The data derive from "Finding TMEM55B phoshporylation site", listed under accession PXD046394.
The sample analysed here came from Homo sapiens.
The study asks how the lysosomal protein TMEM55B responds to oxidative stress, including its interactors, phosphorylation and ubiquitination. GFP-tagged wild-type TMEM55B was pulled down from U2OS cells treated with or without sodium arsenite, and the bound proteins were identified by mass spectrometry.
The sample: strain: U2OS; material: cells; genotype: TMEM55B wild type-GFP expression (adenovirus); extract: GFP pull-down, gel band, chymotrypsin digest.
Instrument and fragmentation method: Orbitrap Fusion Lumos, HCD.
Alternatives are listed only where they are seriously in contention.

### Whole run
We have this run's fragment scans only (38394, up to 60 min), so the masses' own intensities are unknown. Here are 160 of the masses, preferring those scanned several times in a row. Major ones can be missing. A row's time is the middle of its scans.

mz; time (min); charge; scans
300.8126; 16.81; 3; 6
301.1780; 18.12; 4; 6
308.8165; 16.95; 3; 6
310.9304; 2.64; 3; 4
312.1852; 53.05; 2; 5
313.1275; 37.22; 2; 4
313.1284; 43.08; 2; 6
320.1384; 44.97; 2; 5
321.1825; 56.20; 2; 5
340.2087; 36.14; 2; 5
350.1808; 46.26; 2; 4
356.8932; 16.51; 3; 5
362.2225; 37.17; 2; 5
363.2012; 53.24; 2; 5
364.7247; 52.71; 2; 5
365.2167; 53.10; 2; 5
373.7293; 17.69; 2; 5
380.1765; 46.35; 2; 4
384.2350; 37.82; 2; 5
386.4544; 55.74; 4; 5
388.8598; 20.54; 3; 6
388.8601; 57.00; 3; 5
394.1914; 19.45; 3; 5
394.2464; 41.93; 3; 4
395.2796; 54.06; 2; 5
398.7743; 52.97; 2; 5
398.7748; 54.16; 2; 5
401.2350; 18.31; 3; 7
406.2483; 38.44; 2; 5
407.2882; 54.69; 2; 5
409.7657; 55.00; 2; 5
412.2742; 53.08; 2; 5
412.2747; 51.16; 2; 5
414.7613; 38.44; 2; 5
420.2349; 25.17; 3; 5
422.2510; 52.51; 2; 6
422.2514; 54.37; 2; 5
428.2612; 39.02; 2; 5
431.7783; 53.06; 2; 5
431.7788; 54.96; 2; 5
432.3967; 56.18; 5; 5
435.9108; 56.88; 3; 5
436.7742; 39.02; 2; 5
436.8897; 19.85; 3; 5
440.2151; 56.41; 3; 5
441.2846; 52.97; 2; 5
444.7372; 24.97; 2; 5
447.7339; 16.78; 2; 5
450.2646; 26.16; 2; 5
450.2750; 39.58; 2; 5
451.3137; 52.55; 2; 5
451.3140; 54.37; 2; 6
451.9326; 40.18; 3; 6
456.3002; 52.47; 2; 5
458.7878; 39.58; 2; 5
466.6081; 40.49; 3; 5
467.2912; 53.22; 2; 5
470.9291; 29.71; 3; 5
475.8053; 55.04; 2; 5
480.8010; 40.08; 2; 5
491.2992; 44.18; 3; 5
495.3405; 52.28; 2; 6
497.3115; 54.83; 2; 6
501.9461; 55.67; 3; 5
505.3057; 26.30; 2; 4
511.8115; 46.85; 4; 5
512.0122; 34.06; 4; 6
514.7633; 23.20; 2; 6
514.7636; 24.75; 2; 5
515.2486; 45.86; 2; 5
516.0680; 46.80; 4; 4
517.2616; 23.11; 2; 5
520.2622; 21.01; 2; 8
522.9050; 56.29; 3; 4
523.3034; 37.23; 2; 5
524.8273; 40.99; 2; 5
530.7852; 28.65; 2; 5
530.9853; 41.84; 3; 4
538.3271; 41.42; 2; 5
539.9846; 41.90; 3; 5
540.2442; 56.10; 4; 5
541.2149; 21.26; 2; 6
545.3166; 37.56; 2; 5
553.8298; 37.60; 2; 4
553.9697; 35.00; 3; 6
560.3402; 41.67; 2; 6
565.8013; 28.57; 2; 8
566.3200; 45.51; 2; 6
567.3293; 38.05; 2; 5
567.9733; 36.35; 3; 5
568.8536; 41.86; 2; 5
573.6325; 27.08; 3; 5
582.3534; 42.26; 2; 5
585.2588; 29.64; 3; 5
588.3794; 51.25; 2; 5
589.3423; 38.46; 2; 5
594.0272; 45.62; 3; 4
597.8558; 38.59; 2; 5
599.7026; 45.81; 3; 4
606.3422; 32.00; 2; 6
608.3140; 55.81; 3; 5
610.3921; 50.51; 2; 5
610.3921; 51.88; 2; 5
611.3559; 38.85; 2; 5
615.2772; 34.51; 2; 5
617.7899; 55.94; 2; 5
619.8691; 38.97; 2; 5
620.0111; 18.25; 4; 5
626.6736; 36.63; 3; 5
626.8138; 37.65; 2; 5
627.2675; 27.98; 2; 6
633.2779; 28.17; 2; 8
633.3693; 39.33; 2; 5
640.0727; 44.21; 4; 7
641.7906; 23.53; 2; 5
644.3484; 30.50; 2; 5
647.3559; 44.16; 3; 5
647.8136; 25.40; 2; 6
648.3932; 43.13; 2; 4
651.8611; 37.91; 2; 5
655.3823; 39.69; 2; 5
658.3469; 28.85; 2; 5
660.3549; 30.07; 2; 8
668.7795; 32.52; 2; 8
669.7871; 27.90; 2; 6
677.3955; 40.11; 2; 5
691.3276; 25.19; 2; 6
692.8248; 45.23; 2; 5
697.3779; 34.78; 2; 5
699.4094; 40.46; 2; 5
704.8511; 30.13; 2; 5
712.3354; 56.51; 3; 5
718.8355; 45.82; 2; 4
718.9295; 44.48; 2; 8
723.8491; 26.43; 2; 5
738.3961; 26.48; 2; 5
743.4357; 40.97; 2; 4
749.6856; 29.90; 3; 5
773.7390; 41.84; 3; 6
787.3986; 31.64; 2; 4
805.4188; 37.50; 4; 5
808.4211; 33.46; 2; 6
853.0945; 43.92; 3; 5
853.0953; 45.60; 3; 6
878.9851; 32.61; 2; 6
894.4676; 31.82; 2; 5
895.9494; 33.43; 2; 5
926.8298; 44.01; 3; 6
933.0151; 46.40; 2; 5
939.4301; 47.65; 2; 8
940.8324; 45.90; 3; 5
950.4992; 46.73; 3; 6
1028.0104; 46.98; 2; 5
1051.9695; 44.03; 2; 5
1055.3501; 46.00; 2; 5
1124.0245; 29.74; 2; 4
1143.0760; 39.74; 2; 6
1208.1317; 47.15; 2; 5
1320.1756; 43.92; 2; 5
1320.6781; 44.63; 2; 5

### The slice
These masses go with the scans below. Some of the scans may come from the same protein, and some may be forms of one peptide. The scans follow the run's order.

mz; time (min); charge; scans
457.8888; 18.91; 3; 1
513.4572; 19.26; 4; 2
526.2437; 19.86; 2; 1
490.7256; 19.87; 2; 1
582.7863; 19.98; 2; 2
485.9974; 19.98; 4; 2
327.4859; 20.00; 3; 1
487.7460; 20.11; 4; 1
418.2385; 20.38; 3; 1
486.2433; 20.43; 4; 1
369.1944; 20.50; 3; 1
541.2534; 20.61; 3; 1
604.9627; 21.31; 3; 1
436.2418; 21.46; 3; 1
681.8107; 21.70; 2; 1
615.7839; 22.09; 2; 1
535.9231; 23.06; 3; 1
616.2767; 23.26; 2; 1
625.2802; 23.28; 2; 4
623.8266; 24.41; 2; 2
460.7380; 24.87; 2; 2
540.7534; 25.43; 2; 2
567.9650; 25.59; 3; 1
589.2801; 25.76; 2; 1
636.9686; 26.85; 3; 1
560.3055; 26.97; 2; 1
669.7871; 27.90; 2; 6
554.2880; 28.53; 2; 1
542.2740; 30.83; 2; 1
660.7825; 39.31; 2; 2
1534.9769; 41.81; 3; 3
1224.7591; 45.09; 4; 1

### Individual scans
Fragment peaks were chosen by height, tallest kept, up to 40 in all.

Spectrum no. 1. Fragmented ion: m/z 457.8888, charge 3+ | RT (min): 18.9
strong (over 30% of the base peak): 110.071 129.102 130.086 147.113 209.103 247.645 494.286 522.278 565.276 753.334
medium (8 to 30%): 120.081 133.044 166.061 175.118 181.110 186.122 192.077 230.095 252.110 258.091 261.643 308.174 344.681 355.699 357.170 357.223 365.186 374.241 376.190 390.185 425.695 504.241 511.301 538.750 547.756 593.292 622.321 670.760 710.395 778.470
Best candidate: VREHPC[+57.0215]VESMK
Match confidence: high
Alternatives: none in contention
From: TGF-beta receptor type-2 (TGFBR2, P37173)
Assigned peaks: 147.11: y1, 365.19: y3, 593.29: y5, 753.33: y6, 425.70: y7(2+), 522.28: b4, 261.64: b4(2+), 390.19: b6(2+), 504.24: b8(2+), 547.76: b9(2+), 129.10: y1-18, 130.09: y1-17, 120.08: b2-17(2+), 538.75: b9-18(2+), 357.22: a3, 494.29: a4, 230.10: internal PC[+57.0215]-28, 258.09: internal PC[+57.0215], 110.07: imm. H, 133.04: imm. C(cam)
Probably co-isolated: AHVQEVAQHNLK, charge 3, m/z 458.58; its peaks: 209.10: b2, 308.17: b3, 374.24: y3, 511.30: y4, 565.28: b5, 710.40: y6

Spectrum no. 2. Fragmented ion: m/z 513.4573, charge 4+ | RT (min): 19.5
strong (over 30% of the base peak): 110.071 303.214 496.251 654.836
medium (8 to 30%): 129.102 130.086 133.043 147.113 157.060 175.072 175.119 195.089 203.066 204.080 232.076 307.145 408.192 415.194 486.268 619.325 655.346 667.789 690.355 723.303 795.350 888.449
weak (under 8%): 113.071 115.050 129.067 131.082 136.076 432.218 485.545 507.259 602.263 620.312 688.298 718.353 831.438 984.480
Best candidate: SDM[+15.9949]ETHMAAEHC[+57.0215]QVTC[+57.0215]K
Match confidence: fairly high
Alternatives: SDMETHM[+15.9949]AAEHC[+57.0215]QVTC[+57.0215]K (very low)
From: TRAF-type zinc finger domain-containing protein 1 (TRAFD1, O14545)
Assigned peaks (first sequence): 147.11: y1, 307.15: y2, 408.19: y3, 507.26: y4, 795.35: y6, 602.26: y10(2+), 667.79: y11(2+), 203.07: b2, 129.10: y1-18, 130.09: y1-17, 175.07: a2, 110.07: imm. H, 133.04: imm. C(cam)

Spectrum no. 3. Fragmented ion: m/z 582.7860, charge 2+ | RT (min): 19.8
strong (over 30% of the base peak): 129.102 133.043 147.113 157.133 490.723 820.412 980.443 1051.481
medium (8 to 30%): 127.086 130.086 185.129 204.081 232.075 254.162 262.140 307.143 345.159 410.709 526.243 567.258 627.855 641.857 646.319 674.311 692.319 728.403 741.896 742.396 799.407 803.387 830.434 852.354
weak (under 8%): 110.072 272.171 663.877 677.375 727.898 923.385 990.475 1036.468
Best candidate: IAC[+57.0215]PRPYC[+57.0215]K
Match confidence: high
Alternatives: none in contention
From: Type 1 phosphatidylinositol 4,5-bisphosphate 4-phosphatase (PIP4P1, Q86T03)
Assigned peaks: 147.11: y1, 307.14: y2, 567.26: y4, 820.41: y6, 410.71: y6(2+), 980.44: y7, 490.72: y7(2+), 1051.48: y8, 526.24: y8(2+), 185.13: b2, 345.16: b3, 129.10: y1-18, 130.09: y1-17, 803.39: y6-17, 157.13: a2, 204.08: internal AC[+57.0215]-28, 232.08: internal AC[+57.0215], 254.16: internal PR, 674.31: internal PRPYC[+57.0215], 133.04: imm. C(cam)

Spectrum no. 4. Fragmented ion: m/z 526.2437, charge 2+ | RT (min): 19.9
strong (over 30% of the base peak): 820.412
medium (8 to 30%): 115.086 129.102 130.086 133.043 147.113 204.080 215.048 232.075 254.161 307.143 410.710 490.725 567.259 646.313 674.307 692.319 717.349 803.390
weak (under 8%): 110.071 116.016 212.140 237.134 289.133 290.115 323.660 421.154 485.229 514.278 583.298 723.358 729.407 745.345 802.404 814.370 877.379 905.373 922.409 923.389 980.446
Against scan 3, this peptide measures about 113.08 Da lighter. Shared peaks include that scan's y1, y2, y4, y6, y6(2+), y7 and y7(2+). Shifted by that mass: scan 3's b3 to 232.08 (b2 here).
Best candidate: AC[+57.0215]PRPYC[+57.0215]K
Match confidence: high
Alternatives: none in contention
From: Type 1 phosphatidylinositol 4,5-bisphosphate 4-phosphatase (PIP4P1, Q86T03)
Assigned peaks: 147.11: y1, 307.14: y2, 567.26: y4, 723.36: y5, 820.41: y6, 410.71: y6(2+), 980.45: y7, 490.73: y7(2+), 232.08: b2, 485.23: b4, 745.35: b6, 905.37: b7, 129.10: y1-18, 130.09: y1-17, 289.13: y2-18, 290.12: y2-17, 803.39: y6-17, 204.08: a2, 717.35: a6, 877.38: a7, 254.16: internal PR, 421.15: internal PYC[+57.0215], 514.28: internal PRPY, 674.31: internal PRPYC[+57.0215], 133.04: imm. C(cam)

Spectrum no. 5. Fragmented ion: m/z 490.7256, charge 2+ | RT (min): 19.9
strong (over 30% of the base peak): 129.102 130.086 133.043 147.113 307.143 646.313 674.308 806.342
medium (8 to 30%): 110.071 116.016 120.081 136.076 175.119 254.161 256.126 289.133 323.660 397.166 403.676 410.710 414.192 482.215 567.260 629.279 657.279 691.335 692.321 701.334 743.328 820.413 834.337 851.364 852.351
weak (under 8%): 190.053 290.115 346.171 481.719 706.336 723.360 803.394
Compared with scan 4, the neutral mass is about 71.04 Da lighter. Shared peaks include that scan's y1, y2, y4, y5, y6 and y6(2+). Shifted by that mass: scan 4's b4 to 414.19 (b3 here), b6 to 674.31 (b5 here), b7 to 834.34 (b6 here).
Best candidate: C[+57.0215]PRPYC[+57.0215]K
Match confidence: high
Alternatives: none in contention
From: Type 1 phosphatidylinositol 4,5-bisphosphate 4-phosphatase (PIP4P1, Q86T03)
Assigned peaks: 147.11: y1, 307.14: y2, 567.26: y4, 723.36: y5, 820.41: y6, 410.71: y6(2+), 414.19: b3, 256.13: b4(2+), 674.31: b5, 834.34: b6, 129.10: y1-18, 130.09: y1-17, 289.13: y2-18, 290.12: y2-17, 706.34: y5-17, 803.39: y6-17, 397.17: b3-17, 657.28: b5-17, 133.04: a1, 646.31: a5, 806.34: a6, 481.72: parent-18(2+), 482.22: parent-17(2+), 254.16: internal PR, 136.08: imm. Y

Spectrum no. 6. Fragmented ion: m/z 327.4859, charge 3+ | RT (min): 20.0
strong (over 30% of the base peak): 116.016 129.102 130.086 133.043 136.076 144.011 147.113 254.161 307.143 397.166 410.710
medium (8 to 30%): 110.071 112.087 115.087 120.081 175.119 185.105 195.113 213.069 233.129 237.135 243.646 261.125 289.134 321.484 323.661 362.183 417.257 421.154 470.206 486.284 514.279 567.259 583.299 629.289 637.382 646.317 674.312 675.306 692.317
Same neutral mass as scan 5, at another charge and at about the same time. The peaks in common include that scan's b5, y1, y2, y4 and y6(2+).
Best candidate: C[+57.0215]PRPYC[+57.0215]K
Match confidence: high
Alternatives: none in contention
From: Type 1 phosphatidylinositol 4,5-bisphosphate 4-phosphatase (PIP4P1, Q86T03)
Assigned peaks: 147.11: y1, 307.14: y2, 470.21: y3, 567.26: y4, 362.18: y5(2+), 410.71: y6(2+), 674.31: b5, 129.10: y1-18, 130.09: y1-17, 289.13: y2-18, 397.17: b3-17, 133.04: a1, 646.32: a5, 321.48: parent-18(3+), 233.13: internal PY-28, 254.16: internal PR, 261.13: internal PY, 421.15: internal PYC[+57.0215], 514.28: internal PRPY, 112.09: imm. R-17, 136.08: imm. Y

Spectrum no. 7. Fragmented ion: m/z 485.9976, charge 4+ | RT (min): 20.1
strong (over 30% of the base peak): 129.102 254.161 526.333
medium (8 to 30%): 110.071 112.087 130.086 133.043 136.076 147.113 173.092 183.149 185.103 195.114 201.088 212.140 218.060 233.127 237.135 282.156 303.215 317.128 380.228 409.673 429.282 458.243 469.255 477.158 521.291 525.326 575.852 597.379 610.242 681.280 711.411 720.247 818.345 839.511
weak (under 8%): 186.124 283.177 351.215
Best candidate: C[+57.0215]GVC[+57.0215]NEATPIKNAPPGKK
Match confidence: high
Alternatives: none in contention
From: Type 1 phosphatidylinositol 4,5-bisphosphate 4-phosphatase (PIP4P1, Q86T03)
Assigned peaks: 147.11: y1, 429.28: y4, 526.33: y5, 597.38: y6, 711.41: y7, 839.51: y8, 525.33: y10(2+), 575.85: y11(2+), 218.06: b2, 317.13: b3, 477.16: b4, 720.25: b6, 129.10: y1-18, 130.09: y1-17, 133.04: a1, 283.18: internal PGK, 380.23: internal PPGK

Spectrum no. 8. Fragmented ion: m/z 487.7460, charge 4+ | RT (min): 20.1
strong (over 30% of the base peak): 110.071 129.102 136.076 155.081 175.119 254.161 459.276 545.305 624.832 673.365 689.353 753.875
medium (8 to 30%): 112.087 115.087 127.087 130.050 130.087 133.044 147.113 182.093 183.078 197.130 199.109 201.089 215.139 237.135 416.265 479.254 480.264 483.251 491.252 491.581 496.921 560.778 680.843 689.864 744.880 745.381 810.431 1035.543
Best candidate: QAELEEGRPQHQEQLR
Match confidence: high
Alternatives: none in contention
From: Golgi integral membrane protein 4 (GOLIM4, O00461)
Assigned peaks: 175.12: y1, 416.27: y3, 545.31: y4, 673.37: y5, 810.43: y6, 1035.54: y8, 624.83: y10(2+), 689.35: y11(2+), 753.88: y12(2+), 680.84: y11-17(2+), 182.09: b2-18, 183.08: b2-17, 560.78: b10-18(2+), 201.09: internal AE, 254.16: internal RP, 110.07: imm. H, 112.09: imm. R-17

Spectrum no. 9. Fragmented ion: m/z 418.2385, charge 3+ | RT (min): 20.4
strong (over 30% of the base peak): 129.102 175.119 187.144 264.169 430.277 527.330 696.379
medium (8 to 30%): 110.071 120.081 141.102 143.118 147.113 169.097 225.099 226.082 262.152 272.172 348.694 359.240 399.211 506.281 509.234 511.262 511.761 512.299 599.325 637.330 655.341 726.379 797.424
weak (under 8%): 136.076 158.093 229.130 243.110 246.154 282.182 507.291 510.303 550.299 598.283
Best candidate: KPPSASSAPALAR
Match confidence: high
Alternatives: none in contention
From: RNA-binding protein MEX3D (MEX3D, Q86XN8)
Assigned peaks: 175.12: y1, 246.15: y2, 359.24: y3, 430.28: y4, 527.33: y5, 264.17: y5(2+), 655.34: b7, 726.38: b8, 158.09: y1-17, 229.13: y2-17, 510.30: y5-17, 550.30: b6-18, 637.33: b7-18, 141.10: internal AP-28, 169.10: internal AP, 282.18: internal PAL
Probably co-isolated: TLQNTPSLHSR, charge 3, m/z 418.56; its peaks: 262.15: y2, 399.21: y3, 599.33: y5, 696.38: y6, 797.42: y7

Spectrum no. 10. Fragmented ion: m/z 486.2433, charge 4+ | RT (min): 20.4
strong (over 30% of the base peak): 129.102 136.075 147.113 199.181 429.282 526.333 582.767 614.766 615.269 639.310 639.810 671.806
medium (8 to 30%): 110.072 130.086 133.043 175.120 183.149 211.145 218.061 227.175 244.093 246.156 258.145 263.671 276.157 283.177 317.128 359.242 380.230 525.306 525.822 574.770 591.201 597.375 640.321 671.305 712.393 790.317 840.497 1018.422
Compared with scan 7, this peptide measures about 0.98 Da heavier. The peaks in common include that scan's b2, b3, y1, y4, y5 and y6. Moved by the same mass, divided by the ion's charge: scan 7's y7 to 712.39, y8 to 840.50, y10(2+) to 525.82.
Best candidate: C[+57.0215]GVC[+57.0215]NEATPIKN[+0.9840]APPGKK
Match confidence: high
Alternatives: none in contention
From: Type 1 phosphatidylinositol 4,5-bisphosphate 4-phosphatase (PIP4P1, Q86T03)
Assigned peaks: 147.11: y1, 429.28: y4, 526.33: y5, 263.67: y5(2+), 597.38: y6, 712.39: y7, 840.50: y8, 525.82: y10(2+), 218.06: b2, 317.13: b3, 591.20: b5, 129.10: y1-18, 130.09: y1-17, 133.04: a1, 283.18: internal PGK, 380.23: internal PPGK, 525.31: internal PIKN[+0.9840]A

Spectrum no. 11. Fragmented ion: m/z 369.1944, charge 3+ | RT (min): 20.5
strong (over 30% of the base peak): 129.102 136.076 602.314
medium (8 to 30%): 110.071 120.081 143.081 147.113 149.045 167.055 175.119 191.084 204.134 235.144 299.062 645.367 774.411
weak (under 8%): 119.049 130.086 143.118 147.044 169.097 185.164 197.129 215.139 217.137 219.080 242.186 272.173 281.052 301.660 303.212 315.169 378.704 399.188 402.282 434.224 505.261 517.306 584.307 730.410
Best candidate: SMIEQDVKR
Match confidence: high
Alternatives: none in contention
From: TBC1 domain family member 5 (TBC1D5, Q92609)
Assigned peaks: 175.12: y1, 303.21: y2, 402.28: y3, 517.31: y4, 645.37: y5, 774.41: y6, 219.08: b2, 378.70: y6-18(2+), 191.08: a2
Probably co-isolated: YVLKPATEGK, charge 3, m/z 369.21; its peaks: 147.11: y1, 204.13: y2, 434.22: y4, 505.26: y5, 602.31: y6, 730.41: y7

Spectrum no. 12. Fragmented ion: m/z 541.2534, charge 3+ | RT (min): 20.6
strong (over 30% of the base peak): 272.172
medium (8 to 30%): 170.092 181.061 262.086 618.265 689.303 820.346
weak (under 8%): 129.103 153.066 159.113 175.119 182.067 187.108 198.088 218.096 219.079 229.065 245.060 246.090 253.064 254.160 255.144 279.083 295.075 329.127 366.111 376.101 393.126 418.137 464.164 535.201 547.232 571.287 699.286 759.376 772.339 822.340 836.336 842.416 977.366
Best candidate: VSVDESVM[+15.9949]STHSTAR
Match confidence: fairly high
Alternatives: none in contention
From: Protocadherin Fat 1 (FAT1, Q14517)
Assigned peaks: 175.12: y1, 571.29: y5, 759.38: y7, 187.11: b2, 842.42: y8-64, 159.11: a2
Probably co-isolated: NM[+15.9949]MAAC[+57.0215]DPR, charge 2, m/z 541.21; its peaks: 262.09: b2, 272.17: y2, 393.13: b3, 464.16: b4, 535.20: b5, 547.23: y4, 618.27: y5, 689.30: y6, 820.35: y7

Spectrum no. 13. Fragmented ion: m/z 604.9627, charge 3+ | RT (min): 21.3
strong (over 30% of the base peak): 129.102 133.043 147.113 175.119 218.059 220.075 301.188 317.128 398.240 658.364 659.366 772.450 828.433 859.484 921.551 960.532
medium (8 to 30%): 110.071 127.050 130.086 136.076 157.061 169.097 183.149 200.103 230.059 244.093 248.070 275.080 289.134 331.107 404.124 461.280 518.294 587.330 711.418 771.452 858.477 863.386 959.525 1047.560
Against scan 7, this peptide measures about 128.10 Da lighter. Recurring here: scan 7's b2, b3 and y1. Moved by the same mass, divided by the ion's charge: scan 7's y4 to 301.19 (y3 here), y5 to 398.24 (y4 here), y8 to 711.42 (y7 here), y10(2+) to 461.28 (y9(2+) here).
Best candidate: C[+57.0215]GVC[+57.0215]NEATPIKNAPPGK
Match confidence: fairly high
Alternatives: none in contention
From: Type 1 phosphatidylinositol 4,5-bisphosphate 4-phosphatase (PIP4P1, Q86T03)
Assigned peaks: 147.11: y1, 301.19: y3, 398.24: y4, 711.42: y7, 921.55: y9, 461.28: y9(2+), 218.06: b2, 317.13: b3, 129.10: y1-18, 130.09: y1-17, 133.04: a1, 289.13: a3, 404.12: internal C[+57.0215]NE
Probably co-isolated: C[+57.0215]STSIANQAVR, charge 2, m/z 603.80; its peaks: 175.12: y1, 248.07: b2, 587.33: y5, 658.36: y6, 771.45: y7, 858.48: y8, 959.53: y9

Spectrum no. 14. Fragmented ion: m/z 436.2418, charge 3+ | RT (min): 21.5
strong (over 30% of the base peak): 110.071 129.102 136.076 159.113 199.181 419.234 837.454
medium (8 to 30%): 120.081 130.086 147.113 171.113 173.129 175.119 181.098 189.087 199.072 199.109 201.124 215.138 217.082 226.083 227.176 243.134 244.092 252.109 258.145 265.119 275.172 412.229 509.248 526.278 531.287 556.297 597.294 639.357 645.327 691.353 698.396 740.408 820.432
Best candidate: LLENPTINHQK
Match confidence: high
Alternatives: none in contention
From: Condensin complex subunit 1 (NCAPD2, Q15021)
Assigned peaks: 147.11: y1, 275.17: y2, 412.23: y3, 526.28: y4, 639.36: y5, 740.41: y6, 837.45: y7, 419.23: y7(2+), 227.18: b2, 129.10: y1-18, 130.09: y1-17, 258.15: y2-17, 509.25: y4-17, 820.43: y7-17, 199.18: a2, 171.11: internal PT-28, 181.10: internal PT-18, 199.11: internal PT, 215.14: internal TI, 226.08: internal EN-18, 243.13: internal LE, 244.09: internal EN, 252.11: internal NH, 691.35: internal PTINHQ, 110.07: imm. H

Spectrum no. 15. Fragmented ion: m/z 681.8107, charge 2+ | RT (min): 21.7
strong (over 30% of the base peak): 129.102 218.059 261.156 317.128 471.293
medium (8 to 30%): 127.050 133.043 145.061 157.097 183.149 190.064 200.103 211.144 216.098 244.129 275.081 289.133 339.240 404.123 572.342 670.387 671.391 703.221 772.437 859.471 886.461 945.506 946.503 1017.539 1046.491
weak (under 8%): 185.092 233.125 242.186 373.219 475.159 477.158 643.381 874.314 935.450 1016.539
Relative to scan 13, the neutral mass is about 450.26 Da lighter. Recurring here: scan 13's b2 and b3. Moved by the same mass: that scan's y7 to 261.16 (y2 here), y9 to 471.29 (y4 here).
Best candidate: C[+57.0215]GVC[+57.0215]NEATPIKN
Match confidence: high
Alternatives: none in contention
From: Type 1 phosphatidylinositol 4,5-bisphosphate 4-phosphatase (PIP4P1, Q86T03)
Assigned peaks: 261.16: y2, 471.29: y4, 572.34: y5, 643.38: y6, 886.46: y8, 1046.49: y9, 218.06: b2, 317.13: b3, 477.16: b4, 244.13: y2-17, 703.22: b6-17, 874.31: b8-18, 133.04: a1, 190.06: a2, 289.13: a3, 129.10: internal GV-28, 157.10: internal GV, 183.15: internal PI-28, 211.14: internal PI, 242.19: internal IK, 275.08: internal C[+57.0215]N, 339.24: internal PIK, 404.12: internal C[+57.0215]NE, 475.16: internal C[+57.0215]NEA

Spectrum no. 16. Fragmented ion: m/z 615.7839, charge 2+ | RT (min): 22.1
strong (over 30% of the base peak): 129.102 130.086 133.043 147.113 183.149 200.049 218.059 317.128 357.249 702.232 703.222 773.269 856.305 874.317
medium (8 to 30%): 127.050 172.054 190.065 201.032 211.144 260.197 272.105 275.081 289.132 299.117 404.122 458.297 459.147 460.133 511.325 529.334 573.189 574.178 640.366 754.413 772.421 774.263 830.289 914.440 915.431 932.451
Against scan 15, this peptide measures about 132.05 Da lighter. The peaks in common include scan 15's b2 and b3. Moved by the same mass: that scan's y8 to 754.41 (y7 here), y9 to 914.44 (y8 here).
Best candidate: C[+57.0215]GVC[+57.0215]NE[-18.0106]ATPIK
Match confidence: medium
Alternatives: none in contention
From: Type 1 phosphatidylinositol 4,5-bisphosphate 4-phosphatase (PIP4P1, Q86T03), if the peptide is right
Assigned peaks: 147.11: y1, 260.20: y2, 357.25: y3, 458.30: y4, 529.33: y5, 640.37: y6, 754.41: y7, 914.44: y8, 218.06: b2, 317.13: b3, 702.23: b6, 773.27: b7, 874.32: b8, 129.10: y1-18, 130.09: y1-17, 511.33: y5-18, 200.05: b2-18, 299.12: b3-18, 459.15: b4-18, 573.19: b5-18, 574.18: b5-17, 856.31: b8-18, 133.04: a1, 190.07: a2, 289.13: a3, 183.15: internal PI-28, 211.14: internal PI, 275.08: internal C[+57.0215]N

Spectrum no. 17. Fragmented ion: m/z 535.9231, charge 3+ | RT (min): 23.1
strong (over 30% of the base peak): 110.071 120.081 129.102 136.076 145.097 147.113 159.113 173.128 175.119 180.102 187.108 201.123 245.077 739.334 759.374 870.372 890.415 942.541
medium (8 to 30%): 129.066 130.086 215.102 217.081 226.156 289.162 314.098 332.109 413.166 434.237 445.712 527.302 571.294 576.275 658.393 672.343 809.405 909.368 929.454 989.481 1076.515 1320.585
Relative to scan 12, the neutral mass is about 15.99 Da lighter. Recurring here: scan 12's b2, y1, y5 and y7.
Best candidate: VSVDESVMSTHSTAR
Match confidence: high
Alternatives: none in contention
From: Protocadherin Fat 1 (FAT1, Q14517)
Assigned peaks: 175.12: y1, 434.24: y4, 571.29: y5, 672.34: y6, 759.37: y7, 890.42: y8, 445.71: y8(2+), 989.48: y9, 1076.52: y10, 1320.59: y12, 187.11: b2, 159.11: a2, 215.10: internal VD, 217.08: internal ES, 245.08: internal DE, 314.10: internal DES-18, 332.11: internal DES, 110.07: imm. H

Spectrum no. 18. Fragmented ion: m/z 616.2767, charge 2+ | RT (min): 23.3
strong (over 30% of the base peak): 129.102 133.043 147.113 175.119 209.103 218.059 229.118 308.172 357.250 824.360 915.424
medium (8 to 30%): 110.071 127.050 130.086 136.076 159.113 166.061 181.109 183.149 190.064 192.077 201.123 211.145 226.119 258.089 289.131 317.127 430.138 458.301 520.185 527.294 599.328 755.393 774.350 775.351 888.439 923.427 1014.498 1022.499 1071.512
Against scan 15, the neutral mass is about 131.07 Da lighter. Recurring here: that scan's b2 and b3. Moved by the same mass: scan 15's y8 to 755.39 (y7 here), y9 to 915.42 (y8 here).
Best candidate: C[+57.0215]GVC[+57.0215]N[-17.0265]EATPIK
Match confidence: medium
Alternatives: none in contention
From: Type 1 phosphatidylinositol 4,5-bisphosphate 4-phosphatase (PIP4P1, Q86T03), if the peptide is right
Assigned peaks: 147.11: y1, 357.25: y3, 458.30: y4, 755.39: y7, 915.42: y8, 1014.50: y9, 1071.51: y10, 218.06: b2, 317.13: b3, 129.10: y1-18, 130.09: y1-17, 133.04: a1, 190.06: a2, 289.13: a3

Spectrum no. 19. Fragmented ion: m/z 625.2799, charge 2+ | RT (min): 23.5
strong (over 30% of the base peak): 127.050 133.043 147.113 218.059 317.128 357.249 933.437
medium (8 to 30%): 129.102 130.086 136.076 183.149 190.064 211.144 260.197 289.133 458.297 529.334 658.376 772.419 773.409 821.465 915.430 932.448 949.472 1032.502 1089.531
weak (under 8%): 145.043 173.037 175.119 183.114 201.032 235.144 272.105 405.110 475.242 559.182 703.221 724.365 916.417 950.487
Compared with scan 10, the neutral mass is about 692.40 Da lighter. The peaks in common include scan 10's b2, b3 and y1.
Best candidate: C[+57.0215]GVC[+57.0215]N[+0.9840]EATPIK
Match confidence: high
Alternatives: none in contention
From: Type 1 phosphatidylinositol 4,5-bisphosphate 4-phosphatase (PIP4P1, Q86T03)
Assigned peaks: 147.11: y1, 260.20: y2, 357.25: y3, 458.30: y4, 529.33: y5, 658.38: y6, 773.41: y7, 933.44: y8, 1032.50: y9, 1089.53: y10, 218.06: b2, 317.13: b3, 129.10: y1-18, 130.09: y1-17, 915.43: y8-18, 703.22: b6-18, 133.04: a1, 190.06: a2, 289.13: a3, 183.15: internal PI-28, 211.14: internal PI, 405.11: internal C[+57.0215]N[+0.9840]E

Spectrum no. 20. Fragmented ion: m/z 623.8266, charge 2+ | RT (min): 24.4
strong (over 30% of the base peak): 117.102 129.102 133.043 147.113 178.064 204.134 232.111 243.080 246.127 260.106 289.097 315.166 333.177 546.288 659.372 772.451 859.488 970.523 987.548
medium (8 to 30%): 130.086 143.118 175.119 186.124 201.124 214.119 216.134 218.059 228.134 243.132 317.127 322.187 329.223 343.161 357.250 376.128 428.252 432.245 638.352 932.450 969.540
Best candidate: VC[+57.0215]QSLINVEGK
Match confidence: high
Alternatives: none in contention
From: Type 1 phosphatidylinositol 4,5-bisphosphate 4-phosphatase (PIP4P1, Q86T03)
Assigned peaks: 147.11: y1, 204.13: y2, 333.18: y3, 432.25: y4, 546.29: y5, 659.37: y6, 772.45: y7, 859.49: y8, 987.55: y9, 260.11: b2, 129.10: y1-18, 130.09: y1-17, 186.12: y2-18, 315.17: y3-18, 969.54: y9-18, 970.52: y9-17, 232.11: a2, 201.12: internal SL, 214.12: internal NV, 228.13: internal IN, 289.10: internal C[+57.0215]Q, 343.16: internal NVE, 376.13: internal C[+57.0215]QS, 428.25: internal SLIN, 133.04: imm. C(cam)

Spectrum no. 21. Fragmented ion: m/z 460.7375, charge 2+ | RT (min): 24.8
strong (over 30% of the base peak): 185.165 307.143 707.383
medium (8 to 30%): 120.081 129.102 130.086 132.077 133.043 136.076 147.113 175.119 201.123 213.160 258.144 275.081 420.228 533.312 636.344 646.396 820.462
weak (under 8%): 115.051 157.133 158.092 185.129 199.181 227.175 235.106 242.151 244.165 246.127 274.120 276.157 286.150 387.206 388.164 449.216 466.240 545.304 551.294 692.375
Best candidate: NC[+57.0215]LLIC[+57.0215]K
Match confidence: high
Alternatives: none in contention
From: Type 1 phosphatidylinositol 4,5-bisphosphate 4-phosphatase (PIP4P1, Q86T03) (or a close relative)
Assigned peaks: 147.11: y1, 307.14: y2, 420.23: y3, 533.31: y4, 646.40: y5, 275.08: b2, 388.16: b3, 129.10: y1-18, 130.09: y1-17, 387.21: internal C[+57.0215]LL, 133.04: imm. C(cam)

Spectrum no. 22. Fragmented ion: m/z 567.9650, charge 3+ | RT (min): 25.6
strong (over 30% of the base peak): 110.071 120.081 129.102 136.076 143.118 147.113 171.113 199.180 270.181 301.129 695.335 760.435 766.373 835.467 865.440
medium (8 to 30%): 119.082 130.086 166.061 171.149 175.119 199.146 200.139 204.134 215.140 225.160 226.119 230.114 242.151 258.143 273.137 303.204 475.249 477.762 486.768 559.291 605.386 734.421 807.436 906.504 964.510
Best candidate: ILDENDNKPQFLQK
Match confidence: low
Alternatives: none in contention
From: Protocadherin Fat 1 (FAT1, Q14517), if the peptide is right
Assigned peaks: 147.11: y1, 760.44: y6, 129.10: y1-18, 130.09: y1-17, 258.14: y2-17, 199.18: a2, 120.08: imm. F

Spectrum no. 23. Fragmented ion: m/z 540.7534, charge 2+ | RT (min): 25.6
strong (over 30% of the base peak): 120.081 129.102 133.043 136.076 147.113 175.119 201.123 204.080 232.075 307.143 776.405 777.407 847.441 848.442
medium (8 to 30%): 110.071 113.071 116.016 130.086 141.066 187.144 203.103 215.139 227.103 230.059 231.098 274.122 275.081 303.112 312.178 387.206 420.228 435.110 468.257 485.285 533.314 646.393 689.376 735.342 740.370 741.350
Against scan 21, this peptide measures about 160.03 Da heavier. The peaks in common include that scan's y1, y2, y3, y4 and y5. Moved by the same mass: that scan's b2 to 435.11 (b3 here).
Best candidate: C[+57.0215]NC[+57.0215]LLIC[+57.0215]K
Match confidence: high
Alternatives: none in contention
From: Type 1 phosphatidylinositol 4,5-bisphosphate 4-phosphatase (PIP4P1, Q86T03) (or a close relative)
Assigned peaks: 147.11: y1, 307.14: y2, 420.23: y3, 533.31: y4, 646.39: y5, 275.08: b2, 435.11: b3, 129.10: y1-18, 130.09: y1-17, 133.04: a1, 387.21: internal C[+57.0215]LL

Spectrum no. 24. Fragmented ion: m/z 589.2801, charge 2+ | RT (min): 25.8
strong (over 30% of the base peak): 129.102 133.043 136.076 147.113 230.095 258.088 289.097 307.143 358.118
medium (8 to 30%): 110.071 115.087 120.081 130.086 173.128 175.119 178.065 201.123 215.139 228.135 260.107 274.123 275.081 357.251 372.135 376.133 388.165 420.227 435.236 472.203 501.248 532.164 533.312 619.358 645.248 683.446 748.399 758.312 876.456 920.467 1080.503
Compared with scan 23, this peptide measures about 97.05 Da heavier. The peaks in common include scan 23's y1, y2, y3 and y4. Moved by the same mass: that scan's b2 to 372.14 (b3 here), b3 to 532.16 (b4 here).
Best candidate: PC[+57.0215]NC[+57.0215]LLIC[+57.0215]K
Match confidence: high
Alternatives: none in contention
From: Type 1 phosphatidylinositol 4,5-bisphosphate 4-phosphatase (PIP4P1, Q86T03) (or a close relative)
Assigned peaks: 147.11: y1, 307.14: y2, 420.23: y3, 533.31: y4, 920.47: y7, 1080.50: y8, 258.09: b2, 372.14: b3, 532.16: b4, 645.25: b5, 129.10: y1-18, 130.09: y1-17, 230.10: a2, 388.17: internal NC[+57.0215]L, 501.25: internal NC[+57.0215]LL, 133.04: imm. C(cam)

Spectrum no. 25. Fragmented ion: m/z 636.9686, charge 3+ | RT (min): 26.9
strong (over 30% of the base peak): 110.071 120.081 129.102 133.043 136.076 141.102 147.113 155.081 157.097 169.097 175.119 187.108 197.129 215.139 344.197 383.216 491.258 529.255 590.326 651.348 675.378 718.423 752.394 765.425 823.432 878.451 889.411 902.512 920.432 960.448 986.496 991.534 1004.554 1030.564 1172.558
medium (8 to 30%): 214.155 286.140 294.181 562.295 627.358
Best candidate: C[+57.0215]PC[+57.0215]NC[+57.0215]LLIC[+57.0215]KVTSQR
Match confidence: fairly high
Alternatives: none in contention
From: Type 1 phosphatidylinositol 4,5-bisphosphate 4-phosphatase (PIP4P1, Q86T03)
Assigned peaks: 175.12: y1, 491.26: y4, 590.33: y5, 718.42: y6, 878.45: y7, 991.53: y8, 133.04: a1
Probably co-isolated: VGEYATYEAIR, charge 2, m/z 636.32; its peaks: 157.10: b2, 286.14: b3, 651.35: y5, 752.39: y6, 823.43: y7, 986.50: y8, 1172.56: y10

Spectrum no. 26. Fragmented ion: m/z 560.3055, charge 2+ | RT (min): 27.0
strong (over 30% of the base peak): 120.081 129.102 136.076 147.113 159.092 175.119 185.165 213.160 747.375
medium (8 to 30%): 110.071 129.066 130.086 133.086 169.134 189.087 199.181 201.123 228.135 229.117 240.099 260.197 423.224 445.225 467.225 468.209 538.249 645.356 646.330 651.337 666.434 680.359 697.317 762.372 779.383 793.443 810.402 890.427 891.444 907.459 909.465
Best candidate: IVQQLDFEK
Match confidence: high
Alternatives: none in contention
From: Protocadherin Fat 1 (FAT1, Q14517)
Assigned peaks: 147.11: y1, 423.22: y3, 538.25: y4, 651.34: y5, 779.38: y6, 907.46: y7, 213.16: b2, 129.10: y1-18, 130.09: y1-17, 762.37: y6-17, 890.43: y7-17, 445.23: y7-18(2+), 680.36: b6-17, 185.17: a2, 201.12: internal LD-28, 228.14: internal VQ, 229.12: internal LD, 120.08: imm. F

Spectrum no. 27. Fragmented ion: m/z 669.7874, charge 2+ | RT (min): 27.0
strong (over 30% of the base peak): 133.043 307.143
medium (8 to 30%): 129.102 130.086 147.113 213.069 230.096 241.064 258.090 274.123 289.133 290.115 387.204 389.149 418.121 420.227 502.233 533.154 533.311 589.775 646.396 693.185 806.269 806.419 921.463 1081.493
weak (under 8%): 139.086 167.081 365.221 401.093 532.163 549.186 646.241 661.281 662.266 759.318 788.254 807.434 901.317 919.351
Against scan 24, the neutral mass is about 161.01 Da heavier. The peaks in common include scan 24's y1, y2, y3 and y4. Shifted by that mass: scan 24's b3 to 533.15 (b4 here), b4 to 693.19 (b5 here), b5 to 806.27 (b6 here), y7 to 1081.49 (y8 here).
Best candidate: C[+57.0215]PC[+57.0215]N[+0.9840]C[+57.0215]LLIC[+57.0215]K
Match confidence: high
Alternatives: none in contention
From: Type 1 phosphatidylinositol 4,5-bisphosphate 4-phosphatase (PIP4P1, Q86T03) (or a close relative)
Assigned peaks: 147.11: y1, 307.14: y2, 420.23: y3, 533.31: y4, 646.40: y5, 806.42: y6, 921.46: y7, 1081.49: y8, 589.78: y9(2+), 258.09: b2, 418.12: b3, 533.15: b4, 693.19: b5, 806.27: b6, 919.35: b7, 129.10: y1-18, 130.09: y1-17, 289.13: y2-18, 290.12: y2-17, 788.25: b6-18, 133.04: a1, 230.10: a2, 661.28: parent-17(2+), 274.12: internal C[+57.0215]L, 387.20: internal C[+57.0215]LL, 389.15: internal N[+0.9840]C[+57.0215]L, 502.23: internal N[+0.9840]C[+57.0215]LL, 759.32: internal PC[+57.0215]N[+0.9840]C[+57.0215]LL

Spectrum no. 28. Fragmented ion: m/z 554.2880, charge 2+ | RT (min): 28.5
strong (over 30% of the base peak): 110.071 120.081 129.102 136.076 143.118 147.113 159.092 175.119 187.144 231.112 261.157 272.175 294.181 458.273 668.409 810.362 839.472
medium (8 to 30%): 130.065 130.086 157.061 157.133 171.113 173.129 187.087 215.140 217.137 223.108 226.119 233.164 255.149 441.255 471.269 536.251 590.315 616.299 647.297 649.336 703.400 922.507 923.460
Best candidate: QFELDTLNK
Match confidence: high
Alternatives: none in contention
From: Protocadherin Fat 1 (FAT1, Q14517)
Assigned peaks: 147.11: y1, 261.16: y2, 590.32: y5, 703.40: y6, 129.10: y1-18, 130.09: y1-17, 120.08: imm. F

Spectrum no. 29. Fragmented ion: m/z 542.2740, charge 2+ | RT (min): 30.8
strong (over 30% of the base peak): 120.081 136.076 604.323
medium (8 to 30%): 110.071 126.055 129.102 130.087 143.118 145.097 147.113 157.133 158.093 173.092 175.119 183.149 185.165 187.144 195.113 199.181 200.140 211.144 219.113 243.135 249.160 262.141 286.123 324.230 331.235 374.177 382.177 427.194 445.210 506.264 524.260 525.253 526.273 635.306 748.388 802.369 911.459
Best candidate: ATYLEMLDK
Match confidence: high
Alternatives: none in contention
From: Protein MON2 homolog (MON2, Q7Z3U7)
Assigned peaks: 147.11: y1, 262.14: y2, 506.26: y4, 635.31: y5, 748.39: y6, 911.46: y7, 173.09: b2, 129.10: y1-18, 130.09: y1-17, 145.10: a2, 374.18: internal LEM, 136.08: imm. Y

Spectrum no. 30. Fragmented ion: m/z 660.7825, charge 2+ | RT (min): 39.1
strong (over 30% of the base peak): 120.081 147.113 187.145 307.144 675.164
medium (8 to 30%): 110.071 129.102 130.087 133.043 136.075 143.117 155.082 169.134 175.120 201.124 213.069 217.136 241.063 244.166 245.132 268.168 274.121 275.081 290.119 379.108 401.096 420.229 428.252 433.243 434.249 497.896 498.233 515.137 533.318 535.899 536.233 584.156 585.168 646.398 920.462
Against scan 27, the neutral mass is about 18.01 Da lighter. Recurring here: scan 27's y1, y2, y3, y4 and y5. Shifted by that mass: that scan's b4 to 515.14, b5 to 675.16.
Best candidate: C[+39.9949]PC[+57.0215]NC[+57.0215]LLIC[+57.0215]K
Match confidence: medium
Alternatives: none in contention
From: Type 1 phosphatidylinositol 4,5-bisphosphate 4-phosphatase (PIP4P1, Q86T03) (or a close relative), if the peptide is right
Assigned peaks: 147.11: y1, 307.14: y2, 420.23: y3, 533.32: y4, 646.40: y5, 920.46: y7, 241.06: b2, 401.10: b3, 515.14: b4, 675.16: b5, 129.10: y1-18, 130.09: y1-17, 290.12: y2-17, 213.07: a2, 274.12: internal C[+57.0215]L, 275.08: internal C[+57.0215]N, 133.04: imm. C(cam)

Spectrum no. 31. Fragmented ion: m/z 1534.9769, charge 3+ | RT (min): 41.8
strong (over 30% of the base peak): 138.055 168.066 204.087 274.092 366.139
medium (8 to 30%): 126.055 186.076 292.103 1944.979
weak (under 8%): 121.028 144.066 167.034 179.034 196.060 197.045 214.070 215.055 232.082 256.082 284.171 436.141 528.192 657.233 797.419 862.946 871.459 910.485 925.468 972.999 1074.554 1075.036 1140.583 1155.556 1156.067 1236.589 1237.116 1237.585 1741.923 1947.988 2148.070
Best candidate: GLGFN[+2861.0001]LTELAEAEIHK
Match confidence: fairly high
Alternatives: none in contention
From: Alpha-1-antiproteinase (SERPINA1, P34955, Bos taurus), a common contaminant
Assigned peaks: 284.17: y2, 797.42: y7, 910.49: y8, 1140.58: y10, 138.06: oxonium HexNAc fragment, 144.07: oxonium HexNAc fragment, 168.07: oxonium HexNAc-2H2O, 186.08: oxonium HexNAc-H2O, 204.09: oxonium HexNAc, 274.09: oxonium NeuAc-H2O, 292.10: oxonium NeuAc, 366.14: oxonium HexHexNAc, 528.19: oxonium Hex2HexNAc, 657.23: oxonium HexHexNAcNeuAc, 871.46: Y0(2+), 973.00: Y1(2+), 1074.55: Y2(2+), 1155.56: Y3(2+), 1236.59: Y4(2+), 1741.92: Y0, 1944.98: Y1, 2148.07: Y2, 1156.07: Y3(2+)+i

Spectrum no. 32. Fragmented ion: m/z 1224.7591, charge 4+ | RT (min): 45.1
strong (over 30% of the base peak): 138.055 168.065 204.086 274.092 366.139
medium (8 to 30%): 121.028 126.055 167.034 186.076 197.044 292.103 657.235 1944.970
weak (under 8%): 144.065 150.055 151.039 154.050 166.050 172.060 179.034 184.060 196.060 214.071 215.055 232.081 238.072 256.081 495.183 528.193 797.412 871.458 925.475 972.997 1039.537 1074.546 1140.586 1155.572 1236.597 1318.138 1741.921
Best candidate: GLGFN[+3152.0955]LTELAEAEIHK with an M+2 precursor
Match confidence: fairly high
Alternatives: none in contention
From: Alpha-1-antiproteinase (SERPINA1, P34955, Bos taurus), a common contaminant
Assigned peaks: 797.41: y7, 1039.54: y9, 1140.59: y10, 138.06: oxonium HexNAc fragment, 144.07: oxonium HexNAc fragment, 168.07: oxonium HexNAc-2H2O, 186.08: oxonium HexNAc-H2O, 204.09: oxonium HexNAc, 274.09: oxonium NeuAc-H2O, 292.10: oxonium NeuAc, 366.14: oxonium HexHexNAc, 528.19: oxonium Hex2HexNAc, 657.24: oxonium HexHexNAcNeuAc, 871.46: Y0(2+), 973.00: Y1(2+), 1074.55: Y2(2+), 1155.57: Y3(2+), 1236.60: Y4(2+), 1741.92: Y0, 1944.97: Y1

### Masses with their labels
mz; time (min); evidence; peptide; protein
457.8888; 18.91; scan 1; VREHPC[+57.0215]VESMK; TGFBR2
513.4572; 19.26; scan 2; SDM[+15.9949]ETHMAAEHC[+57.0215]QVTC[+57.0215]K (site uncertain); TRAFD1
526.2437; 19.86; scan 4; AC[+57.0215]PRPYC[+57.0215]K; PIP4P1
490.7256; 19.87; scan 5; C[+57.0215]PRPYC[+57.0215]K; PIP4P1
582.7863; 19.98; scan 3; IAC[+57.0215]PRPYC[+57.0215]K; PIP4P1
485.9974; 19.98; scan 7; C[+57.0215]GVC[+57.0215]NEATPIKNAPPGKK; PIP4P1
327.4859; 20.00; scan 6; C[+57.0215]PRPYC[+57.0215]K; PIP4P1
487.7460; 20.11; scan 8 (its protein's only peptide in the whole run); QAELEEGRPQHQEQLR; GOLIM4 (rests on one peptide)
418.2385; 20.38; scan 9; KPPSASSAPALAR; MEX3D
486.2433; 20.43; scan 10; C[+57.0215]GVC[+57.0215]NEATPIKN[+0.9840]APPGKK; PIP4P1
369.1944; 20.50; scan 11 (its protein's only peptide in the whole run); SMIEQDVKR; TBC1D5 (rests on one peptide)
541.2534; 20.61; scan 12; VSVDESVM[+15.9949]STHSTAR; FAT1
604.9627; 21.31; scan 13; C[+57.0215]GVC[+57.0215]NEATPIKNAPPGK; PIP4P1
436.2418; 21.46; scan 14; LLENPTINHQK; NCAPD2
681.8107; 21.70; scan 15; C[+57.0215]GVC[+57.0215]NEATPIKN; PIP4P1
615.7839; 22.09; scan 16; C[+57.0215]GVC[+57.0215]NE[-18.0106]ATPIK (uncertain); PIP4P1, if the peptide is right
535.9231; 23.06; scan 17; VSVDESVMSTHSTAR; FAT1
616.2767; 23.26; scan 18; C[+57.0215]GVC[+57.0215]N[-17.0265]EATPIK (uncertain); PIP4P1, if the peptide is right
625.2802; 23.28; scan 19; C[+57.0215]GVC[+57.0215]N[+0.9840]EATPIK; PIP4P1
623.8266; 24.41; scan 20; VC[+57.0215]QSLINVEGK; PIP4P1
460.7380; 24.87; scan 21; NC[+57.0215]LLIC[+57.0215]K; PIP4P1 (or a close relative)
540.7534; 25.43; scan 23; C[+57.0215]NC[+57.0215]LLIC[+57.0215]K; PIP4P1 (or a close relative)
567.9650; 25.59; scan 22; ILDENDNKPQFLQK (uncertain); FAT1, if the peptide is right
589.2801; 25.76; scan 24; PC[+57.0215]NC[+57.0215]LLIC[+57.0215]K; PIP4P1 (or a close relative)
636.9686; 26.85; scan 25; C[+57.0215]PC[+57.0215]NC[+57.0215]LLIC[+57.0215]KVTSQR; PIP4P1
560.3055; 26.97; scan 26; IVQQLDFEK; FAT1
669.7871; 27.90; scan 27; C[+57.0215]PC[+57.0215]N[+0.9840]C[+57.0215]LLIC[+57.0215]K; PIP4P1 (or a close relative)
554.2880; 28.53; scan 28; QFELDTLNK; FAT1
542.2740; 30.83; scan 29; ATYLEMLDK; MON2
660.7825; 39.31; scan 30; C[+39.9949]PC[+57.0215]NC[+57.0215]LLIC[+57.0215]K (uncertain); PIP4P1 (or a close relative), if the peptide is right
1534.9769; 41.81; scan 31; GLGFN[+2861.0001]LTELAEAEIHK; SERPINA1 of Bos taurus, a contaminant
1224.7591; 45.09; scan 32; GLGFN[+3152.0955]LTELAEAEIHK with an M+2 precursor; SERPINA1 of Bos taurus, a contaminant

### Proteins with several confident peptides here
- Scans 3, 4, 5, 6, 7, 10, 13, 15, 19, 20, 21, 23, 24, 25 and 27: 13 peptides of Type 1 phosphatidylinositol 4,5-bisphosphate 4-phosphatase (PIP4P1, Q86T03). These scans cover residues 86-96, 104-121 and 125-148 of its 277 residues. 4 of the peptides could also come from a close relative. Scans 16, 18 and 30 may belong here too.
- Scans 12, 17, 26 and 28: 3 peptides of Protocadherin Fat 1 (FAT1, Q14517). These scans cover residues 985-993, 2140-2148 and 3752-3766 of its 4588 residues. Scan 22 may belong here too.